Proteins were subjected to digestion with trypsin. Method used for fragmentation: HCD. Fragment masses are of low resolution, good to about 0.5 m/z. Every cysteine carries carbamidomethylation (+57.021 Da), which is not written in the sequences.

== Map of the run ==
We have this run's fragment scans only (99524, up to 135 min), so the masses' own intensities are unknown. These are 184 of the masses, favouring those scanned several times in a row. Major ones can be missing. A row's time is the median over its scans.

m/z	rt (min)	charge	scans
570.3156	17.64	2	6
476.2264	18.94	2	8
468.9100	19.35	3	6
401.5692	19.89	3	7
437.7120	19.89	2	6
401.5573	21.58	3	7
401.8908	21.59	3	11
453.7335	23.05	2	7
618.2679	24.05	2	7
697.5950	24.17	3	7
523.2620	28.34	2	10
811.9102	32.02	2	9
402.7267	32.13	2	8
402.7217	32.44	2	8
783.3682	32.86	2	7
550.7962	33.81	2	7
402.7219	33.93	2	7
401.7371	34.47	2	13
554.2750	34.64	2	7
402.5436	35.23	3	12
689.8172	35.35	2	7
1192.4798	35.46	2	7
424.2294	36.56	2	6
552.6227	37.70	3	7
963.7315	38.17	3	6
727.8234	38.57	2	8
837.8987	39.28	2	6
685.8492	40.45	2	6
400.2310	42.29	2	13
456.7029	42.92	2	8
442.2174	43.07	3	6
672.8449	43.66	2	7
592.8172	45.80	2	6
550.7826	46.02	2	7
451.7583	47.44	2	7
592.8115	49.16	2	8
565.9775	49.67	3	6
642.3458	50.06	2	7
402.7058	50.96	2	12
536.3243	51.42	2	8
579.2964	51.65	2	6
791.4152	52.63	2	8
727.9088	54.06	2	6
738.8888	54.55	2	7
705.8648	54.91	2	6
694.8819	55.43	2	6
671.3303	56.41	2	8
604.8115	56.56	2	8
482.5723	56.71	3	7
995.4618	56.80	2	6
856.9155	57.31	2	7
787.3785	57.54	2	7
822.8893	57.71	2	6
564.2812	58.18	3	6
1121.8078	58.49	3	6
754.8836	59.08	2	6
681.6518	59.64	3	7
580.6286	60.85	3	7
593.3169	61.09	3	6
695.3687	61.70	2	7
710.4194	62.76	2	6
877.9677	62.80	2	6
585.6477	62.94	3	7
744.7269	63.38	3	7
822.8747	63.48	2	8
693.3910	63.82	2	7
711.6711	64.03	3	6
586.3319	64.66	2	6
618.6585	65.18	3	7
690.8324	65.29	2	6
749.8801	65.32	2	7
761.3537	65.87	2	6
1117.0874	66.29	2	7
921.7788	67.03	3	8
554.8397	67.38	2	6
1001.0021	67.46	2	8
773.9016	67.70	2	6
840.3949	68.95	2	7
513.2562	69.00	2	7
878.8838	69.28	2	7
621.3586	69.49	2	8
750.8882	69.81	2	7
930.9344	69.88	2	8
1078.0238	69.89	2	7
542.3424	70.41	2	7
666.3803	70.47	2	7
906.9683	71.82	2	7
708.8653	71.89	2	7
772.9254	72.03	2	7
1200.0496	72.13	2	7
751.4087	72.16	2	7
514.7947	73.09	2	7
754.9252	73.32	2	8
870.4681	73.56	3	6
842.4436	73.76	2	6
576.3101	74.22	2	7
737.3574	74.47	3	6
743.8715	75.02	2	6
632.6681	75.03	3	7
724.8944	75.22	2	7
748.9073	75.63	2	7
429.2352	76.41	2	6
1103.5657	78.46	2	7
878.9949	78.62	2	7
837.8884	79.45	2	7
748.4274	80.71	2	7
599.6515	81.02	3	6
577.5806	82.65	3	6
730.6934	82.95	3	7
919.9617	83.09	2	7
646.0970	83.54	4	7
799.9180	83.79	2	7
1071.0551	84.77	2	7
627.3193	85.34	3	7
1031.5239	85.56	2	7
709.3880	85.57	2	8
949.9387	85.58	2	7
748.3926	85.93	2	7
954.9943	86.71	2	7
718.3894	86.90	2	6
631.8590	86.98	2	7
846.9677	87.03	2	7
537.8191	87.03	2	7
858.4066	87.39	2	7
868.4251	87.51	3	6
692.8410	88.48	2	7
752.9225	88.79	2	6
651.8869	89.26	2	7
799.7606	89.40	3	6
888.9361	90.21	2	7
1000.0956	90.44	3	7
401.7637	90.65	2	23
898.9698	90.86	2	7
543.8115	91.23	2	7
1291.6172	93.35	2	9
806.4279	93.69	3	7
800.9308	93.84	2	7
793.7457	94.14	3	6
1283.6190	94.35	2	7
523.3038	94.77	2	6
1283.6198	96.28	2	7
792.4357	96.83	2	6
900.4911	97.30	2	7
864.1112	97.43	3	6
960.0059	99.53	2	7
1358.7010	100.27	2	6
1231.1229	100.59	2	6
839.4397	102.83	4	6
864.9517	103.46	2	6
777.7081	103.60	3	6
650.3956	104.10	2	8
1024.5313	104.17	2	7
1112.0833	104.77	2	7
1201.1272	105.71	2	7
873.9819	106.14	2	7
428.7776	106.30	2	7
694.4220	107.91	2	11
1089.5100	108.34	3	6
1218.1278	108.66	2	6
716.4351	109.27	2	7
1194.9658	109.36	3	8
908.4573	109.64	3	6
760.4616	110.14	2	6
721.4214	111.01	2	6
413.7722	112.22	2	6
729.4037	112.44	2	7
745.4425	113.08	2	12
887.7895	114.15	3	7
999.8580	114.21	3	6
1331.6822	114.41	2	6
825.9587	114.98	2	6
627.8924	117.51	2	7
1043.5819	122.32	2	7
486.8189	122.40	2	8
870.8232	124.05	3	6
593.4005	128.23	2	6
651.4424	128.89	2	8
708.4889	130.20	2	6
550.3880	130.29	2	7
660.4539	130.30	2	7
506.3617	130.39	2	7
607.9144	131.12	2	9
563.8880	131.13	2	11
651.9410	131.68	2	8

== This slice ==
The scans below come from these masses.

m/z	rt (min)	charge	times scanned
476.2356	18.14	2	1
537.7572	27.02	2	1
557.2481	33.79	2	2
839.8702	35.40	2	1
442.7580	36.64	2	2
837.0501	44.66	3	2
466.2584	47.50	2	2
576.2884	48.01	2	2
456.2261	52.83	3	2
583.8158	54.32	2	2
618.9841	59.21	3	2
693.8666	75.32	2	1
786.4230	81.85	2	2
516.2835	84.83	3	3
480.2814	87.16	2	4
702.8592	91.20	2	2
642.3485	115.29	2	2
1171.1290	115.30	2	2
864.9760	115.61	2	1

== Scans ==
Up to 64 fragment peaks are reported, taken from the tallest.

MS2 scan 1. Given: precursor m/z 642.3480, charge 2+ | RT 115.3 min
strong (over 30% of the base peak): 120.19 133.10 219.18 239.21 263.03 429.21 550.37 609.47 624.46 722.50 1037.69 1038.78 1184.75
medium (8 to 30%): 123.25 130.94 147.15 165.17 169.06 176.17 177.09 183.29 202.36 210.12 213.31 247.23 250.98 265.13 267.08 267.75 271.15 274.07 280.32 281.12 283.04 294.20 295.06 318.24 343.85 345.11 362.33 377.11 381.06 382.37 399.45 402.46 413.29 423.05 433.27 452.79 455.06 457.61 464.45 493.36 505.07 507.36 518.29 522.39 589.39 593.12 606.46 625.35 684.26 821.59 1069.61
What it could be:
1. VFDTVLSDLFK (0.99)
Peak annotations: 219.18 [a(2)]; 120.19 [immonium F]; 1037.69 [y(9)]; 722.50 [y(6)]; 1038.78 [y(9) iso1]; 609.47 [y(5)]; 1184.75 [y(10)]; 821.59 [y(7)]; 247.23 [b(2)]; 294.20 [y(2)]; 593.12 [y(10)^2+]; 362.33 [b(3)]; 147.15 [y(1)]; 522.39 [y(4)]

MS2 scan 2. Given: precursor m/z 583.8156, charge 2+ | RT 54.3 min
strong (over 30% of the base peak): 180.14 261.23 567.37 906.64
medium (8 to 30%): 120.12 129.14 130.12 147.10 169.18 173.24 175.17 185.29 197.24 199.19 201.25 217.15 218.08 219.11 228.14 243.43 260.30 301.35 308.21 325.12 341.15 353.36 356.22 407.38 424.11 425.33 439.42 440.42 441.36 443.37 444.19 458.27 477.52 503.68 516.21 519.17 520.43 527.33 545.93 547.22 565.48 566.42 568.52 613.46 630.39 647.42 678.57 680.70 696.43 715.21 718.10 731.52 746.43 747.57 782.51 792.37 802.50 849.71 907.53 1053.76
What it could be:
1. LM(+15.99)GSNQIFLK (0.99)
Peak annotations: 906.64 [y(8)]; 261.23 [b(2)]; 407.38 [y(3)]; 1053.76 [y(9)]; 520.43 [y(4)]; 147.10 [y(1)]; 849.71 [y(7)]; 120.12 [immonium F]; 647.42 [b(6)]; 260.30 [y(2)]; 527.33 [y(9)^2+]; 630.39 [b(6)-NH3]

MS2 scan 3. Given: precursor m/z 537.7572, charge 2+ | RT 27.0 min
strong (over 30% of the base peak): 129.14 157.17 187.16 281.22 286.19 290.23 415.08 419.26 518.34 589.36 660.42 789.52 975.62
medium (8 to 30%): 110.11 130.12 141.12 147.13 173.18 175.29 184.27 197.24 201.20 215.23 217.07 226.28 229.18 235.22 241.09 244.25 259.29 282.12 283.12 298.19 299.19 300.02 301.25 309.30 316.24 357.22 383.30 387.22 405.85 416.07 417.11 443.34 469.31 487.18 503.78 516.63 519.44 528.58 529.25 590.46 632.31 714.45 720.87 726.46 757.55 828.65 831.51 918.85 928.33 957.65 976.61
What it could be:
1. VGEEAAVEDR (0.99)
Peak annotations: 660.42 [y(6)]; 589.36 [y(5)]; 789.52 [y(7)]; 975.62 [y(9)]; 518.34 [y(4)]; 157.17 [b(2)]; 129.14 [a(2)]; 290.23 [y(2)]; 419.26 [y(3)]; 286.19 [b(3)]; 175.29 [y(1)]; 976.61 [y(9) iso1]; 387.22 [a(4)]; 519.44 [y(4) iso1]; 590.46 [y(5) iso1]

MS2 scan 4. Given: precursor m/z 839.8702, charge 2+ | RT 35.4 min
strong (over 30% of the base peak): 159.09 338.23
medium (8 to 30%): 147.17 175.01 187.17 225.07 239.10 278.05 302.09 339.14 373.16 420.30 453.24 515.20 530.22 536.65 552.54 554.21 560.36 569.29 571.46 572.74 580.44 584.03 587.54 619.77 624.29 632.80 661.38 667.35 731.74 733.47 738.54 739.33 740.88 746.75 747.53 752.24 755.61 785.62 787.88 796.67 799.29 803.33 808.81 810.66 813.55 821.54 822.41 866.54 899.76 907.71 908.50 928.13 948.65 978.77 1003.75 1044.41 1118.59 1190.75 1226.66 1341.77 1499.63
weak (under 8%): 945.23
What it could be:
1. SVSDTADHDAQVDYR (0.99)
Peak annotations: 338.23 [y(2)]; 159.09 [a(2)]; 866.54 [y(7)]; 187.17 [b(2)]; 1118.59 [y(9)]; 813.55 [b(8)]; 175.01 [y(1)]; 1003.75 [y(8)]; 552.54 [y(4)]; 733.47 [y(6)-H2O]; 453.24 [y(3)]; 796.67 [y(14)^2+]; 1341.77 [b(13)]; 1226.66 [b(12)]

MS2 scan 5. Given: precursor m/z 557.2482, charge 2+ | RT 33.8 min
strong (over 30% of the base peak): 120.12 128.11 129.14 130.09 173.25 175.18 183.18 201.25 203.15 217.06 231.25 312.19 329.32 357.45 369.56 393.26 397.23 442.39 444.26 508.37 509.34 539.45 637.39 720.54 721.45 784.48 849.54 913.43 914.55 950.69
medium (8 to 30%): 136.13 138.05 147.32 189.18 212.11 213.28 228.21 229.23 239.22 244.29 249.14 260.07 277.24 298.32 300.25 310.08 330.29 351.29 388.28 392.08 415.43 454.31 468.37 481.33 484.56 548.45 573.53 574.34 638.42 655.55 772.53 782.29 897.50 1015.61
What it could be:
1. VTEFEDAM(+15.99)R (0.99)
Peak annotations: 784.48 [y(6)]; 637.39 [y(5)]; 173.25 [a(2)]; 913.43 [y(7)]; 508.37 [y(4)]; 183.18 [b(2)-H2O]; 312.19 [b(3)-H2O]; 175.18 [y(1)]; 201.25 [b(2)]; 393.26 [y(3)]; 120.12 [immonium F]; 914.55 [y(7) iso1]; 509.34 [y(4) iso1]; 548.45 [precursor-H2O^2+]; 330.29 [b(3)]; 638.42 [y(5) iso1]

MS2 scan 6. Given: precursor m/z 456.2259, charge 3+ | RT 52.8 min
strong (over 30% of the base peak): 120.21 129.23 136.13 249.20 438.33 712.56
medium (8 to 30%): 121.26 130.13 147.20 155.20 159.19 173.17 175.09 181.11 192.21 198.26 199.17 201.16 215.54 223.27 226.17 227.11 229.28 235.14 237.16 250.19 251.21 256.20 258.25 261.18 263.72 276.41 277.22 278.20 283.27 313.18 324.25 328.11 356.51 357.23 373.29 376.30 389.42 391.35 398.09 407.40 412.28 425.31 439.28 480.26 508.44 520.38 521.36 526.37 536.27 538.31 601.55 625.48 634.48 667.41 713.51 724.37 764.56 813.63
What it could be:
1. QDFYTSVHIEK (0.99)
Peak annotations: 120.21 [immonium F]; 136.13 [immonium Y]; 712.56 [y(6)]; 129.23 [y(1)-H2O]; 526.37 [y(4) or a(4)]; 147.20 [y(1)]; 813.63 [y(7)]; 389.42 [y(3)]; 276.41 [y(2)]; 713.51 [y(6) iso1]; 625.48 [y(5)]; 391.35 [b(3)]; 373.29 [b(3)-H2O]; 407.40 [y(7)^2+]; 508.44 [y(4)-H2O]; 258.25 [y(2)-H2O]

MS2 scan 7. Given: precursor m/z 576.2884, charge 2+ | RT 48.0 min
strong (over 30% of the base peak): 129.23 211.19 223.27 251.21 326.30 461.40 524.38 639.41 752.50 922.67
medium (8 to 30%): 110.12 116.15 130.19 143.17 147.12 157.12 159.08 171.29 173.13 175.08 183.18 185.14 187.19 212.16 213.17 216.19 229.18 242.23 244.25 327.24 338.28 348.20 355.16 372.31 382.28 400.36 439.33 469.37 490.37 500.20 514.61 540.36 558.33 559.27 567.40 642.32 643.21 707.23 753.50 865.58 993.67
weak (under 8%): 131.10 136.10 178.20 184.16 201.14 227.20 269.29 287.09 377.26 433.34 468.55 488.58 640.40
What it could be:
1. ASAGLIDGEYR (0.99)
Peak annotations: 752.50 [y(6)]; 639.41 [y(5)]; 922.67 [y(8)]; 524.38 [y(4)]; 372.31 [a(5)]; 993.67 [y(9)]; 338.28 [y(2)]; 159.08 [b(2)]; 753.50 [y(6) iso1]; 567.40 [precursor-H2O^2+]; 382.28 [b(5)-H2O]; 400.36 [b(5)]; 865.58 [y(7)]; 136.10 [immonium Y]; 433.34 [y(7)^2+]; 488.58 [y(9)-H2O^2+]; 640.40 [y(5) iso1]; 269.29 [b(4)-H2O]

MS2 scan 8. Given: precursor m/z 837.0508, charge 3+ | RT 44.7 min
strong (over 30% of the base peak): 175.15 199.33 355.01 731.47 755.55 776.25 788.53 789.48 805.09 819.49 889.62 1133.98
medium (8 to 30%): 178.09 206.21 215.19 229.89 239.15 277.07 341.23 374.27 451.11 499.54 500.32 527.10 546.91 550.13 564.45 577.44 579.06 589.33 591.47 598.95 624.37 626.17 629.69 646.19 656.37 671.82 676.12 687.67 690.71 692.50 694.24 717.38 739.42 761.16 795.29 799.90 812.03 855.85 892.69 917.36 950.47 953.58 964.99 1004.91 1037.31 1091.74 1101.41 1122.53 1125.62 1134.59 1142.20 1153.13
What it could be:
1. ILQEQM(+15.99)ETSADNEDTGLEDAKR (0.99)
Peak annotations: 199.33 [a(2)]; 889.62 [y(8)]; 788.53 [y(7)]; 175.15 [y(1)]; 731.47 [y(6)]; 761.16 [y(14)^2+]; 717.38 [y(13)^2+]; 1142.20 [y(20)^2+]; 374.27 [y(3)]; 624.37 [y(11)^2+]

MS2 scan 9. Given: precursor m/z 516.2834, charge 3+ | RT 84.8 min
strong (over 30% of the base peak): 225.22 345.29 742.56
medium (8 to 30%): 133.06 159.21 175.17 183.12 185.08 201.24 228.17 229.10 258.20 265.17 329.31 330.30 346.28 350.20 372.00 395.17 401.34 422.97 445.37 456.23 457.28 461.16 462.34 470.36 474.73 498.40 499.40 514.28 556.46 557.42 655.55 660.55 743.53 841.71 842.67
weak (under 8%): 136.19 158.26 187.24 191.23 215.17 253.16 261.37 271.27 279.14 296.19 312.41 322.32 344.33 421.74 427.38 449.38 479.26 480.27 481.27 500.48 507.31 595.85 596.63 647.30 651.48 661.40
What it could be:
1. GAVEYWVSVVKPGR (0.99)
Peak annotations: 742.56 [y(7)]; 660.55 [y(11)^2+]; 841.71 [y(8)]; 159.21 [immonium W]; 743.53 [y(7) iso1]; 329.31 [y(3)]; 556.46 [y(5)]; 457.28 [y(4)]; 228.17 [b(3)]; 372.00 [y(7)^2+]; 842.67 [y(8) iso1]; 655.55 [y(6)]; 175.17 [y(1)]; 514.28 [y(9)^2+]; 595.85 [y(10)^2+]; 215.17 [y(2)-NH3]; 651.48 [y(11)-H2O^2+]; 136.19 [immonium Y]; 158.26 [y(1)-NH3]

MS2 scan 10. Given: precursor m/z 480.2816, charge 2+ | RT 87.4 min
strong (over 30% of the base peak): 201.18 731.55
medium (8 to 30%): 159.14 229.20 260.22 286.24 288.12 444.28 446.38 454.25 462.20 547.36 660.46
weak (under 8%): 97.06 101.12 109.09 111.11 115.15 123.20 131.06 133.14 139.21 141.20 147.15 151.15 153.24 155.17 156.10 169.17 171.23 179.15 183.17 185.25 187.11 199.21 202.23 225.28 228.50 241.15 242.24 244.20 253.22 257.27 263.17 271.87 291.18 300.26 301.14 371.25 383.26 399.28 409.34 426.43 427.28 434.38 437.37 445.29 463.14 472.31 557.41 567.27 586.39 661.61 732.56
What it could be:
1. DIALTWIK (0.99)
Peak annotations: 201.18 [a(2)]; 731.55 [y(6)]; 229.20 [b(2)]; 547.36 [y(4)]; 260.22 [y(2)]; 660.46 [y(5)]; 159.14 [immonium W]; 446.38 [y(3)]; 732.56 [y(6) iso1]; 147.15 [y(1)]; 300.26 [b(3)]; 242.24 [y(2)-H2O]; 661.61 [y(5) iso1]

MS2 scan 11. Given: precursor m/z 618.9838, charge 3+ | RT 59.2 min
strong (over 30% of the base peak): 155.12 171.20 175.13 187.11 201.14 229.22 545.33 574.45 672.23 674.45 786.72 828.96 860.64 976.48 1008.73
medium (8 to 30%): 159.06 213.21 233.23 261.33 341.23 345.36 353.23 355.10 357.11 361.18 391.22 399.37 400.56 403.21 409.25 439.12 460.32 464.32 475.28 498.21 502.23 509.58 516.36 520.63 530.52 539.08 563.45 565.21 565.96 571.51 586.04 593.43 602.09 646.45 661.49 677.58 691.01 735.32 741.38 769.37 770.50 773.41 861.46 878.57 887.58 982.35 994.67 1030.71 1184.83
What it could be:
1. VVEAAHAM(+15.99)GISVEAELGR (0.99)
Peak annotations: 171.20 [a(2)]; 860.64 [y(8)]; 828.96 [y(16)^2+]; 674.45 [y(6)]; 545.33 [y(5)]; 175.13 [y(1)]; 345.36 [y(3)]; 773.41 [y(7)]; 861.46 [y(8) iso1]; 878.57 [y(17)^2+]; 498.21 [b(10)^2+]; 1030.71 [y(10)]; 399.37 [b(4)]

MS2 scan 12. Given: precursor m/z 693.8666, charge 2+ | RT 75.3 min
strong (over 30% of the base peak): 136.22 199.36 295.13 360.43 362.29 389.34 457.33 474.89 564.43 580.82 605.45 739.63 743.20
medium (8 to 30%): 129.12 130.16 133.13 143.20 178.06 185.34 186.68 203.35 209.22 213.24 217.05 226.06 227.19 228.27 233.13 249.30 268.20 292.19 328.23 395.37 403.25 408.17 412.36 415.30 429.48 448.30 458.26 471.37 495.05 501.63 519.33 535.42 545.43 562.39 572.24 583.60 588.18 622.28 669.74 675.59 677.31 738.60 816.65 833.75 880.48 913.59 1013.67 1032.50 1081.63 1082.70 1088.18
What it could be:
1. AAYTFSTGLLTNK (0.99)
Peak annotations: 136.22 [immonium Y]; 389.34 [b(4)-H2O]; 362.29 [y(3)]; 129.12 [y(1)-H2O]; 1081.63 [y(10)]; 143.20 [b(2)]; 1082.70 [y(10) iso1]

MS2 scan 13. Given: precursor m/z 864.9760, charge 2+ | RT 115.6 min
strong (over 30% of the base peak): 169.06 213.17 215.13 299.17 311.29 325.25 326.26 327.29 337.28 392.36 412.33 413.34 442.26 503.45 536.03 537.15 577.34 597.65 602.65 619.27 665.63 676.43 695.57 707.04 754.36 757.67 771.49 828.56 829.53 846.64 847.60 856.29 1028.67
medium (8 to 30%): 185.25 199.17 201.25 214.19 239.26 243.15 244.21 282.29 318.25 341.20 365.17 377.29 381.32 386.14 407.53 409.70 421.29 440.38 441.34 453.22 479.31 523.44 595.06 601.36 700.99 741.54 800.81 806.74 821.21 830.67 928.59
What it could be:
1. GVLGLLM(+15.99)TVGGGYLAYK via the M+1 peak (0.55)
Peak annotations: 828.56 [y(8)]; 327.29 [b(4)]; 1028.67 [y(10)]; 771.49 [y(7)]; 381.32 [y(3)]; 440.38 [b(5)]

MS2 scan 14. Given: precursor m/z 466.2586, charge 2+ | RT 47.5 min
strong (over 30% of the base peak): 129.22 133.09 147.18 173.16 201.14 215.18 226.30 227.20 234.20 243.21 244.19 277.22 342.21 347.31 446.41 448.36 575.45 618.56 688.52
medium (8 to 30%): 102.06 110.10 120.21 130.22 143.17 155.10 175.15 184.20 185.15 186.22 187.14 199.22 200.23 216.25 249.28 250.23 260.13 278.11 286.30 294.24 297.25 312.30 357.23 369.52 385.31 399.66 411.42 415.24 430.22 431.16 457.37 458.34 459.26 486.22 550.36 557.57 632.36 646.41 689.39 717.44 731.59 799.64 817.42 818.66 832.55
What it could be:
1. DQLEVLSK (0.99)
Peak annotations: 688.52 [y(6)]; 244.19 [b(2)]; 234.20 [y(2)]; 575.45 [y(5)]; 227.20 [b(2)-NH3]; 147.18 [y(1)]; 347.31 [y(3)]; 129.22 [y(1)-H2O]; 446.41 [y(4)]; 689.39 [y(6) iso1]; 457.37 [precursor-H2O^2+]; 357.23 [b(3)]; 486.22 [b(4)]

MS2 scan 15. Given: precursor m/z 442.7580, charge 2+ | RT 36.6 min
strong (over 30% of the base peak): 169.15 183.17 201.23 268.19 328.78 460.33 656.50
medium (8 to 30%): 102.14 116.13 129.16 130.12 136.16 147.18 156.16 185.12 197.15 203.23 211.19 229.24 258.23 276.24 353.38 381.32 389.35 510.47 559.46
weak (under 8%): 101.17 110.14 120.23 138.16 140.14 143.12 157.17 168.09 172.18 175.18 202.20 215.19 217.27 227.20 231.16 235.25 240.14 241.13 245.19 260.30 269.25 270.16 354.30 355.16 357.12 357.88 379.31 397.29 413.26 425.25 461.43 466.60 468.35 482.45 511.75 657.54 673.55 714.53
What it could be:
1. EVPVAIEK (0.99)
Peak annotations: 201.23 [a(2)]; 656.50 [y(6)]; 328.78 [y(6)^2+]; 460.33 [y(4)]; 559.46 [y(5)]; 147.18 [y(1)]; 129.16 [y(1)-H2O]; 389.35 [y(3)]; 211.19 [b(2)-H2O]; 102.14 [a(1)]; 276.24 [y(2)]; 258.23 [y(2)-H2O]; 229.24 [b(2)]; 657.54 [y(6) iso1]; 425.25 [b(4)]; 468.35 [a(5)]; 397.29 [a(4)]; 461.43 [y(4) iso1]

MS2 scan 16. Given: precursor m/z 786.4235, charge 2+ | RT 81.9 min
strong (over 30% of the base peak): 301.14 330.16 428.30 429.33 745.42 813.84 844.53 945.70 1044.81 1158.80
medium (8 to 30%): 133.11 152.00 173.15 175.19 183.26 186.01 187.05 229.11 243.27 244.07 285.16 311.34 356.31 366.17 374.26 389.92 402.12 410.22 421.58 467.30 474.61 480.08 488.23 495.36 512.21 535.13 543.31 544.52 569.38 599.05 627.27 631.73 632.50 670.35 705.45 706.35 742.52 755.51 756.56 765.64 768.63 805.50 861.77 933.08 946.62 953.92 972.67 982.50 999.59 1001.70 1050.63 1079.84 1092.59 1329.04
What it could be:
1. DQGLNVTVLGTAVER (0.99)
Peak annotations: 945.70 [y(9)]; 1158.80 [y(11)]; 301.14 [b(3)]; 844.53 [y(8)]; 745.42 [y(7)]; 1044.81 [y(10)]; 1329.04 [y(13)]; 627.27 [b(6)]; 175.19 [y(1)]; 946.62 [y(9) iso1]

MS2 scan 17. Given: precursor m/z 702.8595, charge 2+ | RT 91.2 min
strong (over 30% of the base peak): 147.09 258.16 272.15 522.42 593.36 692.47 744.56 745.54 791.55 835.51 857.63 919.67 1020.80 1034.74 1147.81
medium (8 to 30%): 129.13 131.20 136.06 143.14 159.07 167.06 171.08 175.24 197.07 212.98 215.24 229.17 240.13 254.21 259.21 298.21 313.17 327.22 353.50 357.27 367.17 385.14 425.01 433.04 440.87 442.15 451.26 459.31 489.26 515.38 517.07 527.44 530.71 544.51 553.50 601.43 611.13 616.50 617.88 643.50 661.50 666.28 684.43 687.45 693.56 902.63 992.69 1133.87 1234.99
What it could be:
1. EQIDQVVAAFER (0.99)
Peak annotations: 1034.74 [y(9)]; 692.47 [y(6)]; 1147.81 [y(10)]; 593.36 [y(5)]; 258.16 [b(2)]; 791.55 [y(7)]; 919.67 [y(8)]; 522.42 [y(4)]; 451.26 [y(3)]; 175.24 [y(1)]; 693.56 [y(6) iso1]; 240.13 [b(2)-H2O]; 902.63 [y(8)-NH3]

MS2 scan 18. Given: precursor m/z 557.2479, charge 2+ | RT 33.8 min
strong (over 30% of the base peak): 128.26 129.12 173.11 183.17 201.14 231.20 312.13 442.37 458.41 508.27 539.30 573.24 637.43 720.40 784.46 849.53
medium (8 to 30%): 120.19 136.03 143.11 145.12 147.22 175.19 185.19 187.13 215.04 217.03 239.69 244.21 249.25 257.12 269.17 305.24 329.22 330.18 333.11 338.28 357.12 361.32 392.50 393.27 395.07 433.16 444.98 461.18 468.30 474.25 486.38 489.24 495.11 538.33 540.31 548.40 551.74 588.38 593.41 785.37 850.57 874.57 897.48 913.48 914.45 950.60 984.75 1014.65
The same precursor as scan 5 and at about the same time. The peaks in common include scan 5's b(2), y(1), y(3), y(4), y(5), y(6) and y(7).
What it could be:
1. VTEFEDAM(+15.99)R (0.99)
Peak annotations: 784.46 [y(6)]; 637.43 [y(5)]; 201.14 [b(2)]; 173.11 [a(2)]; 183.17 [b(2)-H2O]; 312.13 [b(3)-H2O]; 508.27 [y(4)]; 588.38 [b(5)-H2O]; 1014.65 [y(8)]; 548.40 [precursor-H2O^2+]; 913.48 [y(7)]; 175.19 [y(1)]; 393.27 [y(3)]; 120.19 [immonium F]; 785.37 [y(6) iso1]; 305.24 [y(2)-NH3]

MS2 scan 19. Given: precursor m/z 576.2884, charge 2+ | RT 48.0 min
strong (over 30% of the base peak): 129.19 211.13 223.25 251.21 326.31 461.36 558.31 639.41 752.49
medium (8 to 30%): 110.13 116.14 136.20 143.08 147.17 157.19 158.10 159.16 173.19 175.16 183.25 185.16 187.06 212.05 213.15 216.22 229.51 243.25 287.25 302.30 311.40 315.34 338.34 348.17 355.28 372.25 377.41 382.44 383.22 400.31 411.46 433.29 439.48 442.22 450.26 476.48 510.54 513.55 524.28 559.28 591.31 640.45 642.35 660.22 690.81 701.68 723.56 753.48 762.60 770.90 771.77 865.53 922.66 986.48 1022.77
The same precursor as scan 7 and at about the same time. Shared peaks include that scan's b(5), y(2), y(4), y(5), y(6), y(7), y(7)^2+ and y(8).
What it could be:
1. ASAGLIDGEYR (0.99)
Peak annotations: 639.41 [y(5)]; 752.49 [y(6)]; 922.66 [y(8)]; 524.28 [y(4)]; 159.16 [b(2)]; 175.16 [y(1)]; 400.31 [b(5)]; 157.19 [y(1)-H2O]; 753.48 [y(6) iso1]; 287.25 [b(4)]; 865.53 [y(7)]; 513.55 [b(6)]; 433.29 [y(7)^2+]; 338.34 [y(2)]; 450.26 [y(3)-NH3]; 136.20 [immonium Y]; 640.45 [y(5) iso1]

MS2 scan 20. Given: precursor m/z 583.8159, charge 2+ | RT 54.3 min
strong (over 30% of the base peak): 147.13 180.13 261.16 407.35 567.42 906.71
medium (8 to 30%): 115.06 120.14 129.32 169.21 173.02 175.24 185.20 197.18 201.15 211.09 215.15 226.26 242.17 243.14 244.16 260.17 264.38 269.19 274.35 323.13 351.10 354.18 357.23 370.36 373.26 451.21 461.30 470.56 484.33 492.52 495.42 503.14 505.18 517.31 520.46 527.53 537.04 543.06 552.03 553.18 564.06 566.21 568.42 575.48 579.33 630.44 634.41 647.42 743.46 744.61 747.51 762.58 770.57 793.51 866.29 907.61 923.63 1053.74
Same precursor as scan 2 and at about the same time. The peaks in common include scan 2's b(6), y(1), y(2), y(3), y(4), y(8), y(9) and y(9)^2+.
What it could be:
1. LM(+15.99)GSNQIFLK (0.99)
Peak annotations: 906.71 [y(8)]; 147.13 [y(1)]; 407.35 [y(3)]; 261.16 [b(2)]; 120.14 [immonium F]; 260.17 [y(2)]; 520.46 [y(4)]; 1053.74 [y(9)]; 743.46 [b(7)-NH3]; 527.53 [y(9)^2+]; 762.58 [y(6)]; 647.42 [b(6)]

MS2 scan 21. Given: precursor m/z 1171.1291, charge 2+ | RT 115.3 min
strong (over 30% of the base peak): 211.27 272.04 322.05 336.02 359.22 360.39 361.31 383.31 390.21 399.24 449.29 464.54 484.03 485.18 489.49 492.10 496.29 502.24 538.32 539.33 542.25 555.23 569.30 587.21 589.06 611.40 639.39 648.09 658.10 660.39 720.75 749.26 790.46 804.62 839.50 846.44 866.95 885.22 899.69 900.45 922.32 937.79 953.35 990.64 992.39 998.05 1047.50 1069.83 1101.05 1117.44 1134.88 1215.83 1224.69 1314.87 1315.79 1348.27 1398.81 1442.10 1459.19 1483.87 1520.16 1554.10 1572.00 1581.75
What it could be:
1. EINAWGVLSGVTTNPSLIVASGR (0.90)
Peak annotations: 1215.83 [y(12)]; 658.10 [y(13)^2+]; 1572.00 [y(16)]; 899.69 [y(9)]; 489.49 [y(5)]; 1314.87 [y(13)]; 390.21 [y(4)]

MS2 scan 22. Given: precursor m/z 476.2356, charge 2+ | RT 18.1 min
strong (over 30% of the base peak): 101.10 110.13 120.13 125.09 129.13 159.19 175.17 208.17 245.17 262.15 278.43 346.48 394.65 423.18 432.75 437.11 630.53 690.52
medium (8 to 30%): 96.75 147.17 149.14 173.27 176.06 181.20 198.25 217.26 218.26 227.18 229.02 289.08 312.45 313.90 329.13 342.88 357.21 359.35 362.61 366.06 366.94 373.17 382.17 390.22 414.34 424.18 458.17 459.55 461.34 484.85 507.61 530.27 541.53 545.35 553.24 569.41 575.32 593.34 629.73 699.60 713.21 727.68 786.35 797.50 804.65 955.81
What it could be: unidentified

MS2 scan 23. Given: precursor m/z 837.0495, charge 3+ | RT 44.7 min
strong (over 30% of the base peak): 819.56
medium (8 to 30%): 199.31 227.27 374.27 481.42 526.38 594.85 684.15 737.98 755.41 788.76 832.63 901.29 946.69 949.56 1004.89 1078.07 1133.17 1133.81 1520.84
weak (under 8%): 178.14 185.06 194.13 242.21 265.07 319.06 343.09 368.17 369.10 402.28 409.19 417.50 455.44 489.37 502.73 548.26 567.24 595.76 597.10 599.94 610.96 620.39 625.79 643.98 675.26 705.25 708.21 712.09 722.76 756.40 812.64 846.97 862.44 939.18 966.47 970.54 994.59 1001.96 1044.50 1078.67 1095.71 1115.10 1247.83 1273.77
What it could be:
1. ILQEQM(+15.99)ETSADNEDTGLEDAKR (0.90)
Peak annotations: 1004.89 [y(9) or y(18)-H2O^2+]; 949.56 [y(17)^2+]; 199.31 [a(2)]; 1133.17 [y(20)-H2O^2+]; 374.27 [y(3)]; 946.69 [b(17)^2+]; 788.76 [y(7)]; 227.27 [b(2)]; 1133.81 [y(10)]; 1078.07 [y(19)^2+]; 1520.84 [y(14)]; 489.37 [y(4)]; 1247.83 [y(11)]

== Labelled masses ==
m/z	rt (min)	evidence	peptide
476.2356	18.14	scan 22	unknown
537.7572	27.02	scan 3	VGEEAAVEDR
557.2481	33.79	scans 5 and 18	VTEFEDAM(+15.99)R
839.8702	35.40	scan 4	SVSDTADHDAQVDYR
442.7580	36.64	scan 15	EVPVAIEK
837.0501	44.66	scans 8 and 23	ILQEQM(+15.99)ETSADNEDTGLEDAKR
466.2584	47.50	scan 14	DQLEVLSK
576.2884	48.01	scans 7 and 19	ASAGLIDGEYR
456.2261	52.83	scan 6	QDFYTSVHIEK
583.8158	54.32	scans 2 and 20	LM(+15.99)GSNQIFLK
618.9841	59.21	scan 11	VVEAAHAM(+15.99)GISVEAELGR
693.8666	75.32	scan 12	AAYTFSTGLLTNK
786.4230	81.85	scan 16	DQGLNVTVLGTAVER
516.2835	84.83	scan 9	GAVEYWVSVVKPGR
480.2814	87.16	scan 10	DIALTWIK
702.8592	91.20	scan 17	EQIDQVVAAFER
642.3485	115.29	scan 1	VFDTVLSDLFK
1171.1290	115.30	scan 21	EINAWGVLSGVTTNPSLIVASGR
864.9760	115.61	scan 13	GVLGLLM(+15.99)TVGGGYLAYK via the M+1 peak (uncertain)